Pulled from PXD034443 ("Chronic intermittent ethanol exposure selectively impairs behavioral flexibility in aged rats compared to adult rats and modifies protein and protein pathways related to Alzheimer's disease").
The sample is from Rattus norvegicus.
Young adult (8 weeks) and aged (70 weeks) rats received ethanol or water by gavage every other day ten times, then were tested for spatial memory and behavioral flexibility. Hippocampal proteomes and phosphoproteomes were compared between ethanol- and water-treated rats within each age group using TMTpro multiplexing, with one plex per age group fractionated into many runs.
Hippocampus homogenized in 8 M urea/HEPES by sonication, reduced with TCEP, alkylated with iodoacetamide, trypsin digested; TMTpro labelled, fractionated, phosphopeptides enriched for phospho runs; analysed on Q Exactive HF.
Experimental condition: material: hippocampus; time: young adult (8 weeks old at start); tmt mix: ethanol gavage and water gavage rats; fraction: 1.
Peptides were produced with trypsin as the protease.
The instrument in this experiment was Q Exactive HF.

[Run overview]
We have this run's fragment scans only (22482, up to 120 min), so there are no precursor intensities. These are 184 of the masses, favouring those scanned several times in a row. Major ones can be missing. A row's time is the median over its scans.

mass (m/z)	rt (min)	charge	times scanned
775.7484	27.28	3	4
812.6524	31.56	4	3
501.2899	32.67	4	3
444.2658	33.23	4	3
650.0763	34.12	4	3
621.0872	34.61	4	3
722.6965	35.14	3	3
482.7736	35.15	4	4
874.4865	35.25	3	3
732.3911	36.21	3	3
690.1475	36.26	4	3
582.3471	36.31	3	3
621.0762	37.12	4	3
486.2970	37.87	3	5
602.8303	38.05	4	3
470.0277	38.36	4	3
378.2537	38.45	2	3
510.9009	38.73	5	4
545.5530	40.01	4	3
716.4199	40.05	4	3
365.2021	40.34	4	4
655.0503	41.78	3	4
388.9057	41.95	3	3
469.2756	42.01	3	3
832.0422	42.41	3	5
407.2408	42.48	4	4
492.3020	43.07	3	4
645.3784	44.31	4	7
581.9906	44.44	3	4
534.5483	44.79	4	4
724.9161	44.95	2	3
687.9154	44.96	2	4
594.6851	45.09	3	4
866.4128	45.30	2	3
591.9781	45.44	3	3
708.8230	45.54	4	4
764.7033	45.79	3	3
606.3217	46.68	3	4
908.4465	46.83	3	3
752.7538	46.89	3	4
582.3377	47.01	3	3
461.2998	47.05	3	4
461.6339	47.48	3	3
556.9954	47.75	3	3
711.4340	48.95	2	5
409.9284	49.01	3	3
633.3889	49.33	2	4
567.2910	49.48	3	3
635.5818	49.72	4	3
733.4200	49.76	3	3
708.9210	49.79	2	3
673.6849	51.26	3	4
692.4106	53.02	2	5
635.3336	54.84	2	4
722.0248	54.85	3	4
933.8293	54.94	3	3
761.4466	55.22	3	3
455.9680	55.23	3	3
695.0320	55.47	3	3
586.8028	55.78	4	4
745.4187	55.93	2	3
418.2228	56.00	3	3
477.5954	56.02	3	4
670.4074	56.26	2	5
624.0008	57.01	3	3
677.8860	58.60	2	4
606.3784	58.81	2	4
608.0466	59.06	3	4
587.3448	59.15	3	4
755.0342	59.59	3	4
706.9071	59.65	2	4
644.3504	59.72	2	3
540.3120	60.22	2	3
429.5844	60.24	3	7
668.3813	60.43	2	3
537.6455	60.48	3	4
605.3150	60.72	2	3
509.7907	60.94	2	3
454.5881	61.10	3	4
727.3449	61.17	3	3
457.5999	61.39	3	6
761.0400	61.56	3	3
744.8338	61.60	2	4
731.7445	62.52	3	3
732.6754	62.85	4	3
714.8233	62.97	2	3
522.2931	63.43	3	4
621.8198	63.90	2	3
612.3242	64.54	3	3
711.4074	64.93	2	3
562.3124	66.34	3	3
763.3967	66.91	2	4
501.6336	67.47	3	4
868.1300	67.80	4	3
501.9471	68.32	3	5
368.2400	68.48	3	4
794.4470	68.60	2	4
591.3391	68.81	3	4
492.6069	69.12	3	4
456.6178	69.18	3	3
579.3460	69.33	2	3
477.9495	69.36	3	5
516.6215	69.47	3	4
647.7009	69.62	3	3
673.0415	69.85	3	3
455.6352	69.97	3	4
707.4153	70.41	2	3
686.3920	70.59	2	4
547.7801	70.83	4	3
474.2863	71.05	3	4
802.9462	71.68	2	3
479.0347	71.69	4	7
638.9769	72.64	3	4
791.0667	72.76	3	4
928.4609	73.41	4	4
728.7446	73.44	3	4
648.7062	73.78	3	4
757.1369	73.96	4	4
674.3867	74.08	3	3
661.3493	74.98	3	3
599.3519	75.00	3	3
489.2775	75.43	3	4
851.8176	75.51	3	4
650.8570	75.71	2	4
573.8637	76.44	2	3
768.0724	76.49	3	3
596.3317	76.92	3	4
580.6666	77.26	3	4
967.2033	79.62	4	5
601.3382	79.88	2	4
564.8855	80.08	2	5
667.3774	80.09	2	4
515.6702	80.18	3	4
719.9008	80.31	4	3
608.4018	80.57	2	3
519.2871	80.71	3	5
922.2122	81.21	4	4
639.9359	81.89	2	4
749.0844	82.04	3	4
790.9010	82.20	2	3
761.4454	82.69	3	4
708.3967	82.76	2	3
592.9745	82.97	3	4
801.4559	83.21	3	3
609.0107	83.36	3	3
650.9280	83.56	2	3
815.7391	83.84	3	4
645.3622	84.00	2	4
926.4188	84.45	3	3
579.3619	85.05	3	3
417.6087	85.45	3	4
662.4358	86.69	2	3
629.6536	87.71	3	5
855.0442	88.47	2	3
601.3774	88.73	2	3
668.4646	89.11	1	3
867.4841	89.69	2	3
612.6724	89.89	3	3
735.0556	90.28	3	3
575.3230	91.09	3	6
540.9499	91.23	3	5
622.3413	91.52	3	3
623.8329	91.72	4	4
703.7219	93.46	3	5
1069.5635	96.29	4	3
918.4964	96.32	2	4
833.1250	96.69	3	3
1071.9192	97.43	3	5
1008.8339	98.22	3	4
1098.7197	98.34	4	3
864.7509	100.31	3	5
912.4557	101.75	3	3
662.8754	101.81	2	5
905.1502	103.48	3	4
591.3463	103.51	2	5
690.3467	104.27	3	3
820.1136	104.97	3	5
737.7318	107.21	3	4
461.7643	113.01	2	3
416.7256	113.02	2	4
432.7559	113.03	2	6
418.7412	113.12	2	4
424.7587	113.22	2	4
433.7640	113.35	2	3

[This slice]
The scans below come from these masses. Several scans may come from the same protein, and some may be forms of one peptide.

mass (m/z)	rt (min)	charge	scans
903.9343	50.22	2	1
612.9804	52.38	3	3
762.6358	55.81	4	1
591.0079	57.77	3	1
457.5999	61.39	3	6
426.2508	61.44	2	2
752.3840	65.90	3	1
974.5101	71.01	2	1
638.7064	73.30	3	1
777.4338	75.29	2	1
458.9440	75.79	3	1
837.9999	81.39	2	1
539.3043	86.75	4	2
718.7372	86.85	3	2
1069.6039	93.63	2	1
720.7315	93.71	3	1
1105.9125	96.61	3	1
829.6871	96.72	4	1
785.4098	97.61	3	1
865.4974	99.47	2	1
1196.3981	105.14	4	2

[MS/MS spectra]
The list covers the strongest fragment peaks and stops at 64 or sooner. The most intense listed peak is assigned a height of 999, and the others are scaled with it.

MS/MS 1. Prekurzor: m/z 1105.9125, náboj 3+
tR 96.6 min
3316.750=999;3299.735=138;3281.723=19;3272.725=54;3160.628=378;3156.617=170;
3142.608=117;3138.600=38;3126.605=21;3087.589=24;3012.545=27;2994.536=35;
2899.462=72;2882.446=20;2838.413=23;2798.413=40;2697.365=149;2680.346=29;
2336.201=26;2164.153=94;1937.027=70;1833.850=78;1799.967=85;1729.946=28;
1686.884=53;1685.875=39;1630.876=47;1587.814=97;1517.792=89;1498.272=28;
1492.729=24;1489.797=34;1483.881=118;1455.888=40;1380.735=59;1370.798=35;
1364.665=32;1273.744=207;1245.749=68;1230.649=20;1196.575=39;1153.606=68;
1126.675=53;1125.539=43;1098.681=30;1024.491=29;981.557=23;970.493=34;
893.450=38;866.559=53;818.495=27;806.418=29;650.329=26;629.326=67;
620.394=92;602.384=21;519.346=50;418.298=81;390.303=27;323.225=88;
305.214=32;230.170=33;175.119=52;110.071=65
Potential peptides: {"[TMTpro]-EK[TMTpro]PYFPIPEDC[Carbamidomethyl]TFIQNVPLEDR": "high"}
Protein: Heterogeneous nuclear ribonucleoprotein U (Hnrnpu, Q6IMY8)
Interpreted peaks: y1 175.12, cleaved tag 305.21, y5 629.33, b2 866.56, y8 970.49, a4 1098.68, b4 1126.68, y10 1230.65, a5 1245.75, b5 1273.74, b6 1370.80, a7 1455.89, b7 1483.88

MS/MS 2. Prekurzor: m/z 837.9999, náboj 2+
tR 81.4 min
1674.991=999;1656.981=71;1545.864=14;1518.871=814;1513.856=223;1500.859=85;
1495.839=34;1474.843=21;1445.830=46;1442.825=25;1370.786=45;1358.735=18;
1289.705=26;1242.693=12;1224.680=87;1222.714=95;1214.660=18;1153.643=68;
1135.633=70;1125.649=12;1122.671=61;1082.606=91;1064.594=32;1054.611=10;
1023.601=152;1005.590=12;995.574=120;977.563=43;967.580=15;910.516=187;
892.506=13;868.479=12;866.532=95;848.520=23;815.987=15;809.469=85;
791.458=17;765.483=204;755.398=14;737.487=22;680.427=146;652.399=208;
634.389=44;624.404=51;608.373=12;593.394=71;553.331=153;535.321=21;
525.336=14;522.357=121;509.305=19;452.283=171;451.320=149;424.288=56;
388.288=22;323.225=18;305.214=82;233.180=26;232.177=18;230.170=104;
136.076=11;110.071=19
Potential peptides: {"[TMTpro]-FTVLTESAAK[TMTpro]": "very high"}
Protein: Neurofilament light polypeptide (Nefl, P19527)
Interpreted peaks: cleaved tag 305.21, a1 424.29, y1 451.32, b1 452.28, y2 522.36, a2 525.34, b2-18 535.32, b2 553.33, y3 593.39, a3 624.40, b3-18 634.39, b3 652.40, y4 680.43, a4 737.49, b4 765.48, y5-18 791.46, y5 809.47, b5-18 848.52, b5 866.53, y6-18 892.51, y6 910.52, a6 967.58, b6-18 977.56, b6 995.57, y7-18 1005.59, y7 1023.60, a7 1054.61, b7-18 1064.59, b7 1082.61, y8 1122.67, a8 1125.65, b8-18 1135.63, b8 1153.64, b9 1224.68, precursor 1674.99

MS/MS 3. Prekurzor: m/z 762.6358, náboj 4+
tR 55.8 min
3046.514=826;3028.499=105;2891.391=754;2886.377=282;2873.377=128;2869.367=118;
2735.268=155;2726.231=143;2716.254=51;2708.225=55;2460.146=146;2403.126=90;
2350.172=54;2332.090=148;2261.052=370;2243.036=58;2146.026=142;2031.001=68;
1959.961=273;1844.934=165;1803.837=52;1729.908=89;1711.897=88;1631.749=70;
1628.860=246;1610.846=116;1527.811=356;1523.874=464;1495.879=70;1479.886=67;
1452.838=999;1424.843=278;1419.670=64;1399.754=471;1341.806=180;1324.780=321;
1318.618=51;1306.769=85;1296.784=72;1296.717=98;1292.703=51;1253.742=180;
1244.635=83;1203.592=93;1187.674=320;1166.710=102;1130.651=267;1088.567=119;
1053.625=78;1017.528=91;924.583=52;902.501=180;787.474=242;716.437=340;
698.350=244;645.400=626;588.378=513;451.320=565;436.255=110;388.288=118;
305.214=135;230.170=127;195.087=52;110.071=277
Potential peptides: {"[TMTpro]-MFDK[TMTpro]GPDQTTDDADDAAGHK[TMTpro]": "very high"}
Protein: Regulatory associated protein of MTOR, complex 1 (Rptor, D3ZDU2)
Interpreted peaks: immonium H 110.07, internal GH 195.09, cleaved tag 305.21, b1 436.26, y1 451.32, y2 588.38, y3 645.40, b3 698.35, y4 716.44, y5 787.47, y6 902.50, y7 1017.53, y8 1088.57, b4 1130.65, b5 1187.67, y9 1203.59, y10 1318.62, b7 1399.75, y11 1419.67, b8 1527.81, b9-18 1610.85, b9 1628.86, y13-17 1631.75, b10-18 1711.90, b10 1729.91, b11 1844.93, b12 1959.96, b13 2031.00, b14 2146.03, b15-18 2243.04, b15 2261.05, b16 2332.09, y17 2350.17, b17 2403.13, b18 2460.15

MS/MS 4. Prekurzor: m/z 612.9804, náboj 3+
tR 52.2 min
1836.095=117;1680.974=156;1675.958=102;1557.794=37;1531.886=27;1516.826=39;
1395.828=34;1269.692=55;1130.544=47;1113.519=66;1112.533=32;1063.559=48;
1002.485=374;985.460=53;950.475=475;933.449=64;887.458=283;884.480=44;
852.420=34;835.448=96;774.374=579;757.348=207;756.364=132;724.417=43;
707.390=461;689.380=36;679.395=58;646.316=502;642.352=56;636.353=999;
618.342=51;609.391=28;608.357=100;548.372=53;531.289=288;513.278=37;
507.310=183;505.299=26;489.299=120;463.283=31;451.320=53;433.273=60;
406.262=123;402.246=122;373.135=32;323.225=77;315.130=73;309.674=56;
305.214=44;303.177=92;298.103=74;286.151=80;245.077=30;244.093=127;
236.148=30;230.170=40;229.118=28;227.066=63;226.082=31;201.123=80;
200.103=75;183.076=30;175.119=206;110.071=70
Potential peptides: {"[TMTpro]-TTEAQDLQDEVQR": "very high"}
Protein: Epidermal growth factor receptor pathway substrate 15 (Eps15, A0A8I5YC99)
Interpreted peaks: y1 175.12, internal AQ 200.10, internal DL-28 201.12, internal DE-18 227.07, internal DL 229.12, internal QD 244.09, internal DE 245.08, y2-17 286.15, y2 303.18, cleaved tag 305.21, internal AQD 315.13, internal QDE 373.14, y3 402.25, b1 406.26, b2-18 489.30, b2 507.31, y4-18 513.28, y4 531.29, a3 608.36, b3-18 618.34, b3 636.35, y5 646.32, a4 679.40, b4-18 689.38, b4 707.39, y6-18 756.36, y6-17 757.35, y6 774.37, b5 835.45, y7 887.46, b6-17 933.45, b6 950.48, y8-17 985.46, y8 1002.49, b7 1063.56, y9-18 1112.53, y9-17 1113.52, y9 1130.54

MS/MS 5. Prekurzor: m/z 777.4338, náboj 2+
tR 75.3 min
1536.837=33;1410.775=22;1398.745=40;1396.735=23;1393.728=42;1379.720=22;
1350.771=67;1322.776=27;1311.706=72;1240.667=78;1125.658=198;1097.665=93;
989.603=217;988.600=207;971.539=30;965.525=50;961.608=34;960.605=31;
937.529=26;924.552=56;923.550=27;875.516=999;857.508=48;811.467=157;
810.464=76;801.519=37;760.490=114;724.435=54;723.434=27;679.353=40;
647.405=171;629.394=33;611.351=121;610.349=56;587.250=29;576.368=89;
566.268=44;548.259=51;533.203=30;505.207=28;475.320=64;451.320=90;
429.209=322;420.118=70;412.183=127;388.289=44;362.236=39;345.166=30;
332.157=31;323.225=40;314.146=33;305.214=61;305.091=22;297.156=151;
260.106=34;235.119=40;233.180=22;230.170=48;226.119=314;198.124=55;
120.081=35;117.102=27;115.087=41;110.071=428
Potential peptides: {"[TMTpro]-GLTALDIHPQAN": "very high"}
Protein: Regulatory associated protein of MTOR, complex 1 (Rptor, D3ZDU2)
Interpreted peaks: immonium H 110.07, internal PQ-28 198.12, internal PQ 226.12, internal HP 235.12, internal PQA 297.16, cleaved tag 305.21, y3-18 314.15, y3 332.16, b1 362.24, y4-17 412.18, y4 429.21, b2 475.32, y5 566.27, b3 576.37, b4-18 629.39, b4 647.41, y6 679.35, b5 760.49, b6-18 857.51, b6 875.52, a7 960.61, a7 13C 961.61, b7 988.60, b7 13C 989.60, a8 1097.67, b8 1125.66, a10 1322.78, b10 1350.77

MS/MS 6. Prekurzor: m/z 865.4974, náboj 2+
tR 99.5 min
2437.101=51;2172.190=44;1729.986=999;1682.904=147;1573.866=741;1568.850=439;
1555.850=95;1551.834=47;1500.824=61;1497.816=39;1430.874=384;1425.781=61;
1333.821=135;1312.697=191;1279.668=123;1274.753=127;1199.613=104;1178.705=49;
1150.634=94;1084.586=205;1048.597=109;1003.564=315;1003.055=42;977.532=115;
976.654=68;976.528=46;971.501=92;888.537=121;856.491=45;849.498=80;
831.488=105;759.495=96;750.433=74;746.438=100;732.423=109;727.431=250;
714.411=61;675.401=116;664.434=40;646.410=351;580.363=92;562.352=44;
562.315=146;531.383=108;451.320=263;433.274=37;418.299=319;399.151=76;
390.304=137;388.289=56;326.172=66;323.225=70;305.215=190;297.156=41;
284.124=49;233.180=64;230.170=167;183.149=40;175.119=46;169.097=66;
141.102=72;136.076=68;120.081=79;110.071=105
Potential peptides: {"[TMTpro]-ILDLEDFEK[TMTpro]": "very high"}
Protein: Dishevelled associated activator of morphogenesis 2 (Daam2, A0A0G2K988)
Interpreted peaks: immonium F 120.08, cleaved tag 305.22, a1 390.30, b1 418.30, y1 451.32, b2 531.38, y2-18 562.35, y2 580.36, b3 646.41, y3 727.43, b4 759.50, precursor-18^2+ 856.49, b5 888.54, y5 971.50, b6 1003.56, y6 1084.59, b7 1150.63, y7 1199.61, b8 1279.67, y8 1312.70, precursor 1729.99

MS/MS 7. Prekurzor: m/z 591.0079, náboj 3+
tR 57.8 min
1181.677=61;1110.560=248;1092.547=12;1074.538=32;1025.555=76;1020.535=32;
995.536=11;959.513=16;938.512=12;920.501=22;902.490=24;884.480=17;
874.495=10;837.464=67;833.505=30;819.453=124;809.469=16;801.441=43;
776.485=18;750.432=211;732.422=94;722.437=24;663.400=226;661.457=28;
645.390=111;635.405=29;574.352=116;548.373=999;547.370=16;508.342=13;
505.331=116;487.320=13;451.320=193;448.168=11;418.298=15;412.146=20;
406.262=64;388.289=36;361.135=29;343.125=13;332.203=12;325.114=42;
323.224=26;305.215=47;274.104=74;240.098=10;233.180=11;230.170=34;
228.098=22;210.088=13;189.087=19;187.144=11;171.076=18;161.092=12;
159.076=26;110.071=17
Potential peptides: {"[TMTpro]-TVSASSTGDLPK[TMTpro]": "very high"}
Protein: non-specific serine/threonine protein kinase (Srpk2, A0A8I5ZPE5)
Interpreted peaks: internal SA 159.08, internal ST-28 161.09, internal ST-18 171.08, internal ST 189.09, internal TGD 274.10, cleaved tag 305.22, internal STGD 361.14, b1 406.26, y1 451.32, b2-18 487.32, b2 505.33, y2 548.37, b3-18 574.35, a4 635.41, b4-18 645.39, y3 661.46, b4 663.40, a5 722.44, b5-18 732.42, b5 750.43, y4 776.49, a6 809.47, b6-18 819.45, y5 833.51, b6 837.46, b7-18 920.50, b7 938.51, b8 995.54, b9-18 1092.55, b9 1110.56

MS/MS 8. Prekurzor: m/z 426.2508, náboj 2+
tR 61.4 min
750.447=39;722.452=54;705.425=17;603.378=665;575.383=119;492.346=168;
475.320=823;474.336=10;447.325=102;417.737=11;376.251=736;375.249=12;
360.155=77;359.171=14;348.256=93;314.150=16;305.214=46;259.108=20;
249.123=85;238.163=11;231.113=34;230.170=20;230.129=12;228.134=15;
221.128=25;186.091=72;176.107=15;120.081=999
Potential peptides: not identified

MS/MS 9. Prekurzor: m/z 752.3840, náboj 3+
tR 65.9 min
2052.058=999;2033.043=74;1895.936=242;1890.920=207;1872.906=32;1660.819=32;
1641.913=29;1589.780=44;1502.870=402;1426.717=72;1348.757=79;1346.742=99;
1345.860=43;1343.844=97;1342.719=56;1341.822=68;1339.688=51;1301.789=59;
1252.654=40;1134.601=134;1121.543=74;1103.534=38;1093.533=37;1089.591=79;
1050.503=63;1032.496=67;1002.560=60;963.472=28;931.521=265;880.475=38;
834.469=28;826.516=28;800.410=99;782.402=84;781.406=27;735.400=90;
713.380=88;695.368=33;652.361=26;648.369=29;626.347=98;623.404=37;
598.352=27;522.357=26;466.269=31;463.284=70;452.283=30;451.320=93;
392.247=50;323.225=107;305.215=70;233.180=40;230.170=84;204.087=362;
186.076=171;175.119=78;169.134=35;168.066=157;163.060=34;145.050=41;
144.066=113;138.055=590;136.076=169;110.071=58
Potential peptides: {"[TMTpro]-SAYSSYSAPVSSSLSVR with O-linked sugar of composition HexNAc1 (+203.079 Da) (unlocalised)": "high"}
Protein: Neurofilament light polypeptide (Nefl, P19527)
Interpreted peaks: immonium Y 136.08, HexNAc fragment oxonium 138.06, HexNAc fragment oxonium 144.07, HexNAc-2H2O oxonium 168.07, y1 175.12, HexNAc-H2O oxonium 186.08, HexNAc oxonium 204.09, cleaved tag 305.22, b1 392.25, b2 463.28, y9^2+ 466.27, a3 598.35, b3 626.35, y6 648.37, b4-18 695.37, b4 713.38, y7 735.40, b5-18 782.40, b5 800.41, y8 834.47, y9 931.52, b6 963.47, y10 1002.56, b7-18 1032.50, b7 1050.50, y11 1089.59, b8-18 1103.53, b8 1121.54, y12 1252.65, y13 1339.69, y14 1426.72, y15 1589.78, y16 1660.82, Y0 2052.06

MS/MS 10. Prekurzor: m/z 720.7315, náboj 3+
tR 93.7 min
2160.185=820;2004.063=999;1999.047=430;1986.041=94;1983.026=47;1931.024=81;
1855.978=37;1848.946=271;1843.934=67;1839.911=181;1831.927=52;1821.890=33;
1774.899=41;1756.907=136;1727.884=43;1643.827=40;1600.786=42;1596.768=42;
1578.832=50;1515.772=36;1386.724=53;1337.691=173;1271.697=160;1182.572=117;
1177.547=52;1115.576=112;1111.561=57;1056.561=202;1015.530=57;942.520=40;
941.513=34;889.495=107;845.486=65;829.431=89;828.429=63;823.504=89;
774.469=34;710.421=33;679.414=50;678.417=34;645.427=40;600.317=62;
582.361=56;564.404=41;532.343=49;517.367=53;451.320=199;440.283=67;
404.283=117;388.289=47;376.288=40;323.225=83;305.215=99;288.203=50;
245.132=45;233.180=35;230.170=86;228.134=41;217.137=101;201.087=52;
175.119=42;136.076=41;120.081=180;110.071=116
Potential peptides: {"[TMTpro]-VLQEDTLPDLQMK[TMTpro], carrying a sodium ion in place of a proton (+21.982 Da) at an undetermined site": "high"}
Protein: Basigin (Bsg, P26453)
Interpreted peaks: cleaved tag 305.22, a1 376.29, b1 404.28, y1 451.32, b2 517.37, y2 582.36, b3 645.43, y3 710.42, b4 774.47, y4 823.50, b5 889.50, y8 1271.70, b9 1337.69, y9 1386.72, y10 1515.77, b11 1578.83, y11 1643.83, y12 1756.91, precursor 2160.19

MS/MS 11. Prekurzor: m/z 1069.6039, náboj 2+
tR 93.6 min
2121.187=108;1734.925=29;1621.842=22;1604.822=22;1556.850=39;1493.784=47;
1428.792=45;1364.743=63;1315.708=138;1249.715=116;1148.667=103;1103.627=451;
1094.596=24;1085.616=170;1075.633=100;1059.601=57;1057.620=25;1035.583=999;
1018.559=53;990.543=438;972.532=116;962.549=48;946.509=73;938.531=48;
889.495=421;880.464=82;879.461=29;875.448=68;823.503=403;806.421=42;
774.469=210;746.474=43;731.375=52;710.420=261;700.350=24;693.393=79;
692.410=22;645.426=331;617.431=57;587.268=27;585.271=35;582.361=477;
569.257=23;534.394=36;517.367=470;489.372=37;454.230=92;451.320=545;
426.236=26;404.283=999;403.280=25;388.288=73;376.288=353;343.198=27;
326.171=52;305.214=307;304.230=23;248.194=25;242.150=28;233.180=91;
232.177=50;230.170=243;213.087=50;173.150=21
Relative to scan 10, this peptide measures about 21.98 Da lighter. Recurring here: that scan's b2, b3, b4, b5, y1, y2, y3 and y4. Shifted by that mass: scan 10's b9 to 1315.71, b11 to 1556.85, y8 to 1249.72, y9 to 1364.74, y10 to 1493.78.
Potential peptides: {"[TMTpro]-VLQEDTLPDLQMK[TMTpro]": "very high"}
Protein: Basigin (Bsg, P26453)
Interpreted peaks: internal PD 213.09, internal LQ 242.15, cleaved tag 305.21, internal LPD 326.17, a1 376.29, b1 404.28, y1 451.32, internal PDLQ 454.23, a2 489.37, b2 517.37, y2 582.36, internal PDLQM 585.27, a3 617.43, b3 645.43, y3-18 692.41, y3-17 693.39, y3 710.42, a4 746.47, b4 774.47, y4 823.50, b5 889.50, y5 938.53, a6 962.55, b6-18 972.53, b6 990.54, y6-17 1018.56, y6 1035.58, a7 1075.63, b7-18 1085.62, b7 1103.63, y7 1148.67, y8 1249.72, b9 1315.71, y9 1364.74, b10 1428.79, y10 1493.78, b11 1556.85, y11-17 1604.82, y11 1621.84, y12 1734.93

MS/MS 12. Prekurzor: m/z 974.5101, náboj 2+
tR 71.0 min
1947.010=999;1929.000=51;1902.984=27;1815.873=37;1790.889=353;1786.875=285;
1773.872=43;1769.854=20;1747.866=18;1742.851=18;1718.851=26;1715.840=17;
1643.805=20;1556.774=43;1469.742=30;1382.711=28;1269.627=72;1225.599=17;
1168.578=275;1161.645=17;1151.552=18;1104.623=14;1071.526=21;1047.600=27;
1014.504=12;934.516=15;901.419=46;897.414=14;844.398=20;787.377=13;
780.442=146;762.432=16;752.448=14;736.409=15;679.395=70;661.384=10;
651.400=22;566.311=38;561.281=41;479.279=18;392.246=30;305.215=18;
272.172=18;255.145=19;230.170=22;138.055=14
Potential peptides: {"[TMTpro]-SSSLTPGLGGPESMAPR": "very high"}
Protein: Shisa family member 7 (Shisa7, D3ZPJ0)
Interpreted peaks: y2-17 255.15, y2 272.17, cleaved tag 305.22, b1 392.25, b2 479.28, y5 561.28, b3 566.31, a4 651.40, b4-18 661.38, b4 679.40, a5 752.45, b5-18 762.43, b5 780.44, y7 787.38, y8 844.40, y9 901.42, b7 934.52, y10 1014.50, b8 1047.60, y11 1071.53, b9 1104.62, y12-17 1151.55, b10 1161.65, y12 1168.58, y13 1269.63, y14 1382.71, y15 1469.74, y16 1556.77

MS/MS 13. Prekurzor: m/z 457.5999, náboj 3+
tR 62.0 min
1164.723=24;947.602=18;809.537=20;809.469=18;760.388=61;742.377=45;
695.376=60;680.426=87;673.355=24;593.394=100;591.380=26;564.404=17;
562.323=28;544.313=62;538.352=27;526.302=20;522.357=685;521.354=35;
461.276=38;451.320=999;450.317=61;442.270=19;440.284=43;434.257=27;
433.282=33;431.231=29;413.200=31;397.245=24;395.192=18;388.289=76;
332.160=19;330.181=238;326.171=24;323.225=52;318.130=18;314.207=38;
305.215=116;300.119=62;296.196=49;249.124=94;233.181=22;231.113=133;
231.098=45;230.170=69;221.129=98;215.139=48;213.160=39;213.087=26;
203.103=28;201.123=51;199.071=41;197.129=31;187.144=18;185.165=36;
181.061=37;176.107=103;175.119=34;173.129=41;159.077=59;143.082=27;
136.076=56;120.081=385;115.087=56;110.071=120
Compared with scan 2, the neutral mass is about 304.21 Da lighter. Shared peaks include that scan's y1, y2, y3, y4 and y5. Shifted by that mass: scan 2's b2 to 249.12, b4 to 461.28, b5 to 562.32.
Potential peptides: {"FTVLTESAAK[TMTpro]": "very high"}
Protein: Neurofilament light polypeptide (Nefl, P19527)
Interpreted peaks: internal AA-28 115.09, immonium F 120.08, internal AA 143.08, internal SA 159.08, internal TV-28 173.13, internal VL-28 185.17, internal LT-28 187.14, internal LT-18 197.13, internal TV 201.12, internal TE-28 203.10, internal TE-18 213.09, internal VL 213.16, internal LT 215.14, a2 221.13, internal TE 231.10, b2-18 231.11, b2 249.12, internal TVL-18 296.20, internal TES-18 300.12, cleaved tag 305.22, internal TVL 314.21, internal TES 318.13, b3-18 330.18, a4 433.28, y1 451.32, b4 461.28, y2 522.36, b5-18 544.31, b5 562.32, y3 593.39, b6-18 673.36, y4 680.43, b7-18 760.39, y5 809.47

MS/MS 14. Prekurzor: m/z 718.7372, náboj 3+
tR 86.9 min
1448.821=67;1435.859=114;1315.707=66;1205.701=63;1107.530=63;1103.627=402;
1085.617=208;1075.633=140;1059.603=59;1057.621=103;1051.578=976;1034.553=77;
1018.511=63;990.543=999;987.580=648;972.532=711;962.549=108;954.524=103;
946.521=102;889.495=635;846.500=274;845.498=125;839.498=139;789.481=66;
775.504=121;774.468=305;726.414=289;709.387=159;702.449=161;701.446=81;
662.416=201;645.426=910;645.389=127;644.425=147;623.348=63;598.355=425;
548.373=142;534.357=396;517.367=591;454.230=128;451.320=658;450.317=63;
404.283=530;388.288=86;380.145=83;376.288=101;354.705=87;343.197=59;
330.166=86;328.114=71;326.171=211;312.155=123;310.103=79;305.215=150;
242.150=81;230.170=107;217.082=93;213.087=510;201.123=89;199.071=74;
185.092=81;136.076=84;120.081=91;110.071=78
Compared with scan 11, this peptide measures about 16.00 Da heavier. Shared peaks include that scan's b2, b3, b4, b5, b6, b7, b9 and y1. Moved by the same mass: scan 11's y2 to 598.36, y3 to 726.41, y4 to 839.50, y5 to 954.52, y6 to 1051.58.
Potential peptides: {"[TMTpro]-VLQEDTLPDLQM[Oxidation]K[TMTpro]": "very high"}
Protein: Basigin (Bsg, P26453)
Interpreted peaks: internal PD-28 185.09, internal DT-18 199.07, internal PD 213.09, internal DT 217.08, internal LQ 242.15, cleaved tag 305.22, internal DTL-18 312.16, internal LPD 326.17, internal DTL 330.17, a1 376.29, b1 404.28, y1 451.32, internal PDLQ 454.23, b2 517.37, y2-64 534.36, y2 598.36, b3 645.43, y3-64 662.42, y3-17 709.39, y3 726.41, b4 774.47, y4-64 775.50, y4 839.50, b5 889.50, y5 954.52, a6 962.55, b6-18 972.53, y6-64 987.58, b6 990.54, y6-17 1034.55, y6 1051.58, a7 1075.63, b7-18 1085.62, b7 1103.63, b9 1315.71

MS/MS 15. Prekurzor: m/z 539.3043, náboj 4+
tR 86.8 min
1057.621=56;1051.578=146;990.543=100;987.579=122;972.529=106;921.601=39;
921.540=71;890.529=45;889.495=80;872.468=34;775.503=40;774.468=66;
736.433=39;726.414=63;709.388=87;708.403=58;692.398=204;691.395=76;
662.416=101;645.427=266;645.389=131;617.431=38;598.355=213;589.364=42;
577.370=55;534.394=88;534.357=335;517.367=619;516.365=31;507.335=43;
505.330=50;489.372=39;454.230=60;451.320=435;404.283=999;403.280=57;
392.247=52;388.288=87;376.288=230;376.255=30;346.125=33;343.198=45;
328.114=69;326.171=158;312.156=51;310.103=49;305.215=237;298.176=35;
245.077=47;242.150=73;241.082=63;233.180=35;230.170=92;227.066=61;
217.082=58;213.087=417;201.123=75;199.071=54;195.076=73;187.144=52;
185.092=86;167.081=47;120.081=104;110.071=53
The same neutral mass as scan 14, at another charge and at about the same time. Shared peaks include that scan's b3, b4, b5, b6, y1, y2, y3 and y6.
Potential peptides: {"[TMTpro]-VLQEDTLPDLQM[Oxidation]K[TMTpro]": "very high"}
Protein: Basigin (Bsg, P26453)
Interpreted peaks: internal PD-28 185.09, internal DT-18 199.07, internal PD 213.09, internal DT 217.08, internal ED-18 227.07, internal LQ 242.15, internal ED 245.08, cleaved tag 305.22, internal LPD 326.17, internal EDT-18 328.11, internal EDT 346.13, a1 376.29, b1 404.28, y1 451.32, internal PDLQ 454.23, a2 489.37, b2 517.37, y2-64 534.36, y2 598.36, a3 617.43, b3 645.43, y3-64 662.42, y3-18 708.40, y3-17 709.39, y3 726.41, b4 774.47, y4-64 775.50, b5-17 872.47, b5 889.50, y5-64 890.53, b6-18 972.53, y6-64 987.58, b6 990.54, y6 1051.58

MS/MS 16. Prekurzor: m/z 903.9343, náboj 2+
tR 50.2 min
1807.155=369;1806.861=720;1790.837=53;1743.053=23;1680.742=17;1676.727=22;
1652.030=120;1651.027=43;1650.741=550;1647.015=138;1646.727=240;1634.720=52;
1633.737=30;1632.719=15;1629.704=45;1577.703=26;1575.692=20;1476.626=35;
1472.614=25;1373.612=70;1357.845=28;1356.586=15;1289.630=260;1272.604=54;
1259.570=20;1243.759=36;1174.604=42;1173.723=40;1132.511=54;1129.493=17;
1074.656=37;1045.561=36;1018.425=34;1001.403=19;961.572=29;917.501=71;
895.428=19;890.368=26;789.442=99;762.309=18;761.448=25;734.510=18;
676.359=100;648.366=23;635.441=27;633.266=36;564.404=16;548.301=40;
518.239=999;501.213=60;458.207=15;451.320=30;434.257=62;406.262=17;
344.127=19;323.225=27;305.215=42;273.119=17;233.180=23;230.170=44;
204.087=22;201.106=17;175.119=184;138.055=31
Potential peptides: {"[TMTpro]-ENQLQQEDPMDR": "very high"}
Protein: RAB GTPase activating protein 1-like (Rabgap1l, A0A8I6AXS5)
Interpreted peaks: y1 175.12, y2-17 273.12, cleaved tag 305.22, internal DPM 344.13, a1 406.26, b1 434.26, y4-17 501.21, y4 518.24, b2 548.30, y5 633.27, a3 648.37, b3 676.36, a4 761.45, y6 762.31, b4 789.44, y7 890.37, precursor-17^2+ 895.43, b5 917.50, y8-17 1001.40, y8 1018.43, b6 1045.56, b7 1174.60, y10 1259.57, b8-17 1272.60, b8 1289.63, y11-17 1356.59, y11 1373.61, precursor 1806.86

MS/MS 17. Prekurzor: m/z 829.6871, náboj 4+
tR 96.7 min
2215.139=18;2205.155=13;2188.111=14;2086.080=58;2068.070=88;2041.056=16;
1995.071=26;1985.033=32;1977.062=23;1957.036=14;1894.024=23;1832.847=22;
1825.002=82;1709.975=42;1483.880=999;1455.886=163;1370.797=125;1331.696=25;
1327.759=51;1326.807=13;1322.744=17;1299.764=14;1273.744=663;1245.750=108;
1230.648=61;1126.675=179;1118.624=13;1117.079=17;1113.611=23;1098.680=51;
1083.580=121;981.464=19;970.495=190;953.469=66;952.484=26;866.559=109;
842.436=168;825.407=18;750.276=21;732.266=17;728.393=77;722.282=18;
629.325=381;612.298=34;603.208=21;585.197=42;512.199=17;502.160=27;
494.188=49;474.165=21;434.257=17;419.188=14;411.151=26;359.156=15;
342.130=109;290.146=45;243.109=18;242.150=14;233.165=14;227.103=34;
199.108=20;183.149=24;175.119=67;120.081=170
Same neutral mass as scan 1, at another charge and at about the same time. Recurring here: scan 1's b4, b5, b6, b7, y1, y5, y8 and y10.
Potential peptides: {"[TMTpro]-EK[TMTpro]PYFPIPEDC[Carbamidomethyl]TFIQNVPLEDR": "very high"}
Protein: Heterogeneous nuclear ribonucleoprotein U (Hnrnpu, Q6IMY8)
Interpreted peaks: immonium F 120.08, y1 175.12, internal PE-28 199.11, internal PE 227.10, internal IQ 242.15, internal QN 243.11, y2 290.15, internal PED 342.13, y3 419.19, b1 434.26, internal PEDC[Carbamidomethyl] 502.16, internal PEDC[Carbamidomethyl]T 603.21, y5-17 612.30, y5 629.33, y6 728.39, internal PEDC[Carbamidomethyl]TF 750.28, y7-17 825.41, y7 842.44, b2 866.56, y8-18 952.48, y8-17 953.47, y8 970.50, y9 1083.58, a4 1098.68, b13^2+ 1117.08, b4 1126.68, y10 1230.65, a5 1245.75, b5 1273.74, y11 1331.70, b6 1370.80, a7 1455.89, b7 1483.88, b9 1709.98, b10 1825.00, y15 1832.85, a11 1957.04, b11 1985.03, b12-18 2068.07, b12 2086.08, b13-18 2215.14

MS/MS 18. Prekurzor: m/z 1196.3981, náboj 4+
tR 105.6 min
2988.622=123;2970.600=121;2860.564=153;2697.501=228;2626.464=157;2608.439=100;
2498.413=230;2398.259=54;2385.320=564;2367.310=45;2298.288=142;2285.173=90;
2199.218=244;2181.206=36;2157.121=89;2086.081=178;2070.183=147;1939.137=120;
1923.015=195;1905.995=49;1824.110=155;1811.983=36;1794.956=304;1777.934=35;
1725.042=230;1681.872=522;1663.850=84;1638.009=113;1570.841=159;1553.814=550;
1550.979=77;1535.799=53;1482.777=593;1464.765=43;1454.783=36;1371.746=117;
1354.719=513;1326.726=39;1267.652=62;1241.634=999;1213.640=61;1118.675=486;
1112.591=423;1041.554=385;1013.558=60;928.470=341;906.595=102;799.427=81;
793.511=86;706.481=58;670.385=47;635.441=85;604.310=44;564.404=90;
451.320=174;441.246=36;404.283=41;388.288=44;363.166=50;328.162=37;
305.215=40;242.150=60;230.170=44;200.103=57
Potential peptides: {"[TMTpro]-VHEEEIAELQAQIQYAQISVEMDVSSK[TMTpro]PDLSAALK[TMTpro]": "very high"}
Protein: Neurofilament light polypeptide (Nefl, P19527)
Interpreted peaks: internal QA 200.10, internal LQ 242.15, cleaved tag 305.22, internal QAQ 328.16, internal QYA 363.17, b1 404.28, internal LQAQ 441.25, y1 451.32, y2 564.40, y3 635.44, b3 670.39, y4 706.48, y5 793.51, b4 799.43, y6 906.60, b5 928.47, a6 1013.56, b6 1041.55, b7 1112.59, y8 1118.68, a8 1213.64, b8 1241.63, a9 1326.73, b9 1354.72, y32^3+ 1371.75, a10 1454.78, b10-18 1464.77, b10 1482.78, b11-18 1535.80, y9 1550.98, b11 1553.81, y10 1638.01, b12-18 1663.85, b12 1681.87, y11 1725.04, b13-17 1777.93, b13 1794.96, y12 1824.11, b14-17 1906.00, b14 1923.02, y13 1939.14, y14 2070.18, b15 2086.08, b16 2157.12, y15-18 2181.21, y15 2199.22, b17 2285.17, y16 2298.29, y17-18 2367.31, y17 2385.32, b18 2398.26, y18 2498.41, y19-18 2608.44, y19 2626.46, y20 2697.50, y21 2860.56, y22-18 2970.60, y22 2988.62

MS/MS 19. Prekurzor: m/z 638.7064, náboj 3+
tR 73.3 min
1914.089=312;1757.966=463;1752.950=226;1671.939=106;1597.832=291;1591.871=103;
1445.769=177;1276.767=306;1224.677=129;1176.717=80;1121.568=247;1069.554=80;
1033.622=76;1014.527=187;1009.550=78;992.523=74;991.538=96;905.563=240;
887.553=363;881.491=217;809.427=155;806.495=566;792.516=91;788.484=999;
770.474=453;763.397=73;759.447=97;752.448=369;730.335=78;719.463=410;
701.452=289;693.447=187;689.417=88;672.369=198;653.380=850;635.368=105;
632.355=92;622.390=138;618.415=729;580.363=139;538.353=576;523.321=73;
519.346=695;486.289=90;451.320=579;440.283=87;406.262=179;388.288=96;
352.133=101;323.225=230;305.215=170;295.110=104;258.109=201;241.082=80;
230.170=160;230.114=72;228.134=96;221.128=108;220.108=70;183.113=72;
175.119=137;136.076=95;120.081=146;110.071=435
Potential peptides: {"[TMTpro]-TIVTSVQEVDSK[TMTpro]": "very high"}
Protein: Basigin (Bsg, P26453)
Interpreted peaks: internal VQ 228.13, internal QE-28 230.11, internal QE 258.11, cleaved tag 305.22, b1 406.26, y1 451.32, b2 519.35, y2 538.35, b3 618.42, y3-18 635.37, y3 653.38, b4-18 701.45, b4 719.46, y4 752.45, b5-18 788.48, b5 806.50, y5 881.49, b6-18 887.55, b6 905.56, y6-18 991.54, y6-17 992.52, y6 1009.55, b7 1033.62, b11-18 1445.77

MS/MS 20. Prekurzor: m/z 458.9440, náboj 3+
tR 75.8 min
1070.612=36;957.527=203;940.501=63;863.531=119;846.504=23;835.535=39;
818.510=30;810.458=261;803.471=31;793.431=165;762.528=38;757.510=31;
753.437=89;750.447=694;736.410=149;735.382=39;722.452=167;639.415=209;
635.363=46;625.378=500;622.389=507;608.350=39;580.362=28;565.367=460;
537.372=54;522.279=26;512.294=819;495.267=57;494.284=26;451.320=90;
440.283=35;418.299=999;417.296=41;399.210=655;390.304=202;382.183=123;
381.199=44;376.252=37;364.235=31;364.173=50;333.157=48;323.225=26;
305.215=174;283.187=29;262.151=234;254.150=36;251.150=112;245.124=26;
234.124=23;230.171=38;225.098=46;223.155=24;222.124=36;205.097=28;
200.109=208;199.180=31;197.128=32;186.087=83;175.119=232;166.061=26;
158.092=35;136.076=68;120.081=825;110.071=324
Potential peptides: {"[TMTpro]-LFGQLLHSR": "very high"}
Protein: Plexin-A3 (Plxna3, D3ZPX4)
Interpreted peaks: immonium H 110.07, immonium F 120.08, y1-17 158.09, y1 175.12, internal GQ 186.09, y3^2+ 200.11, internal FG 205.10, internal LH-28 223.16, internal HS 225.10, y2-17 245.12, internal LH 251.15, y2 262.15, cleaved tag 305.22, internal FGQ 333.16, internal LLH 364.24, y3-18 381.20, y3-17 382.18, a1 390.30, y3 399.21, b1 418.30, y4-18 494.28, y4-17 495.27, y4 512.29, a2 537.37, b2 565.37, y5-17 608.35, b3 622.39, y5 625.38, a4 722.45, y6-17 736.41, b4 750.45, y6 753.44, y7-17 793.43, y7 810.46, a5 835.54, b5-17 846.50, b5 863.53, y8-17 940.50, y8 957.53

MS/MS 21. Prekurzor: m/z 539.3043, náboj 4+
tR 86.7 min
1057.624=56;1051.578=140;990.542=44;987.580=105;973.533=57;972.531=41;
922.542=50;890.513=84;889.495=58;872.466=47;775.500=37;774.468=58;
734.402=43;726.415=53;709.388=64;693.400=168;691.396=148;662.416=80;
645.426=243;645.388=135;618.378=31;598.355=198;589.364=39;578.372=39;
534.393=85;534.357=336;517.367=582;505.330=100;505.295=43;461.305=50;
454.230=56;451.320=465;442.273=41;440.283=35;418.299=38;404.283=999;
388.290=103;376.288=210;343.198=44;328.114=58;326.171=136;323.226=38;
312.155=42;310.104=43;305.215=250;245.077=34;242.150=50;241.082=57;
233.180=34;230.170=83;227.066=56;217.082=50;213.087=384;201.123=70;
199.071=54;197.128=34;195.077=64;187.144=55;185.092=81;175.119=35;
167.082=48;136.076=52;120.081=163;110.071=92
Same precursor as scan 15 and at about the same time. Shared peaks include that scan's b3, b4, b5, b6, y1, y2, y3 and y6.
Potential peptides: {"[TMTpro]-VLQEDTLPDLQM[Oxidation]K[TMTpro]": "very high"}
Protein: Basigin (Bsg, P26453)
Interpreted peaks: internal PD-28 185.09, internal DT-18 199.07, internal PD 213.09, internal DT 217.08, internal ED-18 227.07, internal LQ 242.15, internal ED 245.08, cleaved tag 305.22, internal LPD 326.17, a1 376.29, b1 404.28, y1 451.32, internal PDLQ 454.23, b2 517.37, y2-64 534.36, y2 598.36, b3 645.43, y3-64 662.42, y3-17 709.39, y3 726.42, b4 774.47, y4-64 775.50, b5-17 872.47, b5 889.50, b6-18 972.53, y6-64 987.58, b6 990.54, y6 1051.58

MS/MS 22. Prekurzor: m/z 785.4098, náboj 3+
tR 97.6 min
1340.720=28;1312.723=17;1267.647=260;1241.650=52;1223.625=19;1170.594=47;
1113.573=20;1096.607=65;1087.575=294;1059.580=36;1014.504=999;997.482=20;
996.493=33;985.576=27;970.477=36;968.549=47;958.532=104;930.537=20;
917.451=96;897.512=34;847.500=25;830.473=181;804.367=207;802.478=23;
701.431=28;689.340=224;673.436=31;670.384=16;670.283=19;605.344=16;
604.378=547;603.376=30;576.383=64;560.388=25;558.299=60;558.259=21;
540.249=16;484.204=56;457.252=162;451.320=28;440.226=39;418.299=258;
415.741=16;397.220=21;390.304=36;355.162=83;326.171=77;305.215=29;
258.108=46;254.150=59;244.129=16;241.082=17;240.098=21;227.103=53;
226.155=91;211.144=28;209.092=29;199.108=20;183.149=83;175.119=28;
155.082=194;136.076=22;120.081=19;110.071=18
Potential peptides: {"[TMTpro]-LWPEQEPGVPLDMTPGAGR": "very high"}
Protein: Kinase non-catalytic C-lobe domain-containing protein 1 (Kndc1, D4A8Q2)
Interpreted peaks: internal PG 155.08, y1 175.12, internal PL-28 183.15, internal TP 199.11, internal PE-18 209.09, internal PL 211.14, internal PE 227.10, internal EQ-18 240.10, internal PGV 254.15, internal EQ 258.11, cleaved tag 305.22, internal PLD 326.17, internal PEQ 355.16, a1 390.30, b1 418.30, y5-17 440.23, y5 457.25, internal PEQE 484.20, internal PLDMT 558.26, y6 558.30, a2 576.38, b2 604.38, a3 673.44, y7 689.34, b3 701.43, a4 802.48, y8 804.37, b4 830.47, y9 917.45, a5 930.54, b5 958.53, y10-18 996.49, y10-17 997.48, y10 1014.50, a6 1059.58, b6 1087.58, y11 1113.57, y12 1170.59, b8 1241.65, y13 1267.65, a9 1312.72, b9 1340.72

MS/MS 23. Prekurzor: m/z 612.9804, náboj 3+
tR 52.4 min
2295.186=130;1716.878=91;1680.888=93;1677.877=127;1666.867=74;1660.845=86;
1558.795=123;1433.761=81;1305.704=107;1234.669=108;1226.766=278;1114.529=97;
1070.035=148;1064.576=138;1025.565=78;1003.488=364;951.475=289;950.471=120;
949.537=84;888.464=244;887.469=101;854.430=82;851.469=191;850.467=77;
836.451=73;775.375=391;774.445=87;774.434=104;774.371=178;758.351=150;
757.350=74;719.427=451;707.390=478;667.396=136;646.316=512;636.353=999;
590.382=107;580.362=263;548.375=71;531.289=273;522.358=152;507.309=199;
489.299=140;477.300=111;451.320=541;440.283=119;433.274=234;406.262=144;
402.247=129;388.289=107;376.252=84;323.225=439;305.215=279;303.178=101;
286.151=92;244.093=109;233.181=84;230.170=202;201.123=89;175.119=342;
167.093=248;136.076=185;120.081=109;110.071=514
The same precursor as scan 4 and at about the same time. Recurring here: scan 4's b4, b6, y1, y2, y3, y4, y5 and y6.
Potential peptides: {"[TMTpro]-TTEAQDLQDEVQR": "very high"}
Protein: Epidermal growth factor receptor pathway substrate 15 (Eps15, A0A8I5YC99)
Interpreted peaks: y1 175.12, y2-17 286.15, y2 303.18, cleaved tag 305.22, y3 402.25, b1 406.26, b2-18 489.30, b2 507.31, y4 531.29, b3 636.35, y5 646.32, b4 707.39, y6-17 757.35, y6 774.37, b6 950.47

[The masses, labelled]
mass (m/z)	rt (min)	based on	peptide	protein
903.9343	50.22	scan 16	[TMTpro]-ENQLQQEDPMDR	Rabgap1l
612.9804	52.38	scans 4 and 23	[TMTpro]-TTEAQDLQDEVQR	Eps15
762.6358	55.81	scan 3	[TMTpro]-MFDK[TMTpro]GPDQTTDDADDAAGHK[TMTpro]	Rptor
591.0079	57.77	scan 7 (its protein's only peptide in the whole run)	[TMTpro]-TVSASSTGDLPK[TMTpro]	Srpk2 (rests on one peptide)
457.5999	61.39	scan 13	FTVLTESAAK[TMTpro]	Nefl
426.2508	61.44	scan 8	no label	-
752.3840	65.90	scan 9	[TMTpro]-SAYSSYSAPVSSSLSVR with O-linked sugar of composition HexNAc1 (+203.079 Da); the site is not settled	Nefl
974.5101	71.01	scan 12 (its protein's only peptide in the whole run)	[TMTpro]-SSSLTPGLGGPESMAPR	Shisa7 (rests on one peptide)
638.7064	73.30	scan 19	[TMTpro]-TIVTSVQEVDSK[TMTpro]	Bsg
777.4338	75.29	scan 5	[TMTpro]-GLTALDIHPQAN	Rptor
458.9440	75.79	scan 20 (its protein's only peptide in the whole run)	[TMTpro]-LFGQLLHSR	Plxna3 (rests on one peptide)
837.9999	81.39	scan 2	[TMTpro]-FTVLTESAAK[TMTpro]	Nefl
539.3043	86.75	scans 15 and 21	[TMTpro]-VLQEDTLPDLQM[Oxidation]K[TMTpro]	Bsg
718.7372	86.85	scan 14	[TMTpro]-VLQEDTLPDLQM[Oxidation]K[TMTpro]	Bsg
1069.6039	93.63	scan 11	[TMTpro]-VLQEDTLPDLQMK[TMTpro]	Bsg
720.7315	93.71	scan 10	[TMTpro]-VLQEDTLPDLQMK[TMTpro] with a sodium ion in place of a proton (+21.982 Da); the site is not settled	Bsg
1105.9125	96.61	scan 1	[TMTpro]-EK[TMTpro]PYFPIPEDC[Carbamidomethyl]TFIQNVPLEDR	Hnrnpu
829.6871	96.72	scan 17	[TMTpro]-EK[TMTpro]PYFPIPEDC[Carbamidomethyl]TFIQNVPLEDR	Hnrnpu
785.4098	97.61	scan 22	[TMTpro]-LWPEQEPGVPLDMTPGAGR	Kndc1
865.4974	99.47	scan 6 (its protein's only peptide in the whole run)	[TMTpro]-ILDLEDFEK[TMTpro]	Daam2 (rests on one peptide)
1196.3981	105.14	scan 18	[TMTpro]-VHEEEIAELQAQIQYAQISVEMDVSSK[TMTpro]PDLSAALK[TMTpro]	Nefl

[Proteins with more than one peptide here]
- Scans 2, 9, 13 and 18: 3 peptides of Neurofilament light polypeptide (Nefl, P19527). These scans cover residues 38-54, 226-260 and 285-294 of its 542 residues.
- Scans 3 and 5: 2 peptides of Regulatory associated protein of MTOR, complex 1 (Rptor, D3ZDU2). These scans cover residues 947-966 and 1273-1284 of its 1353 residues.
- Scans 10, 11, 14, 15, 19 and 21: 2 peptides of Basigin (Bsg, P26453). These scans cover residues 141-152 and 177-189 of its 388 residues.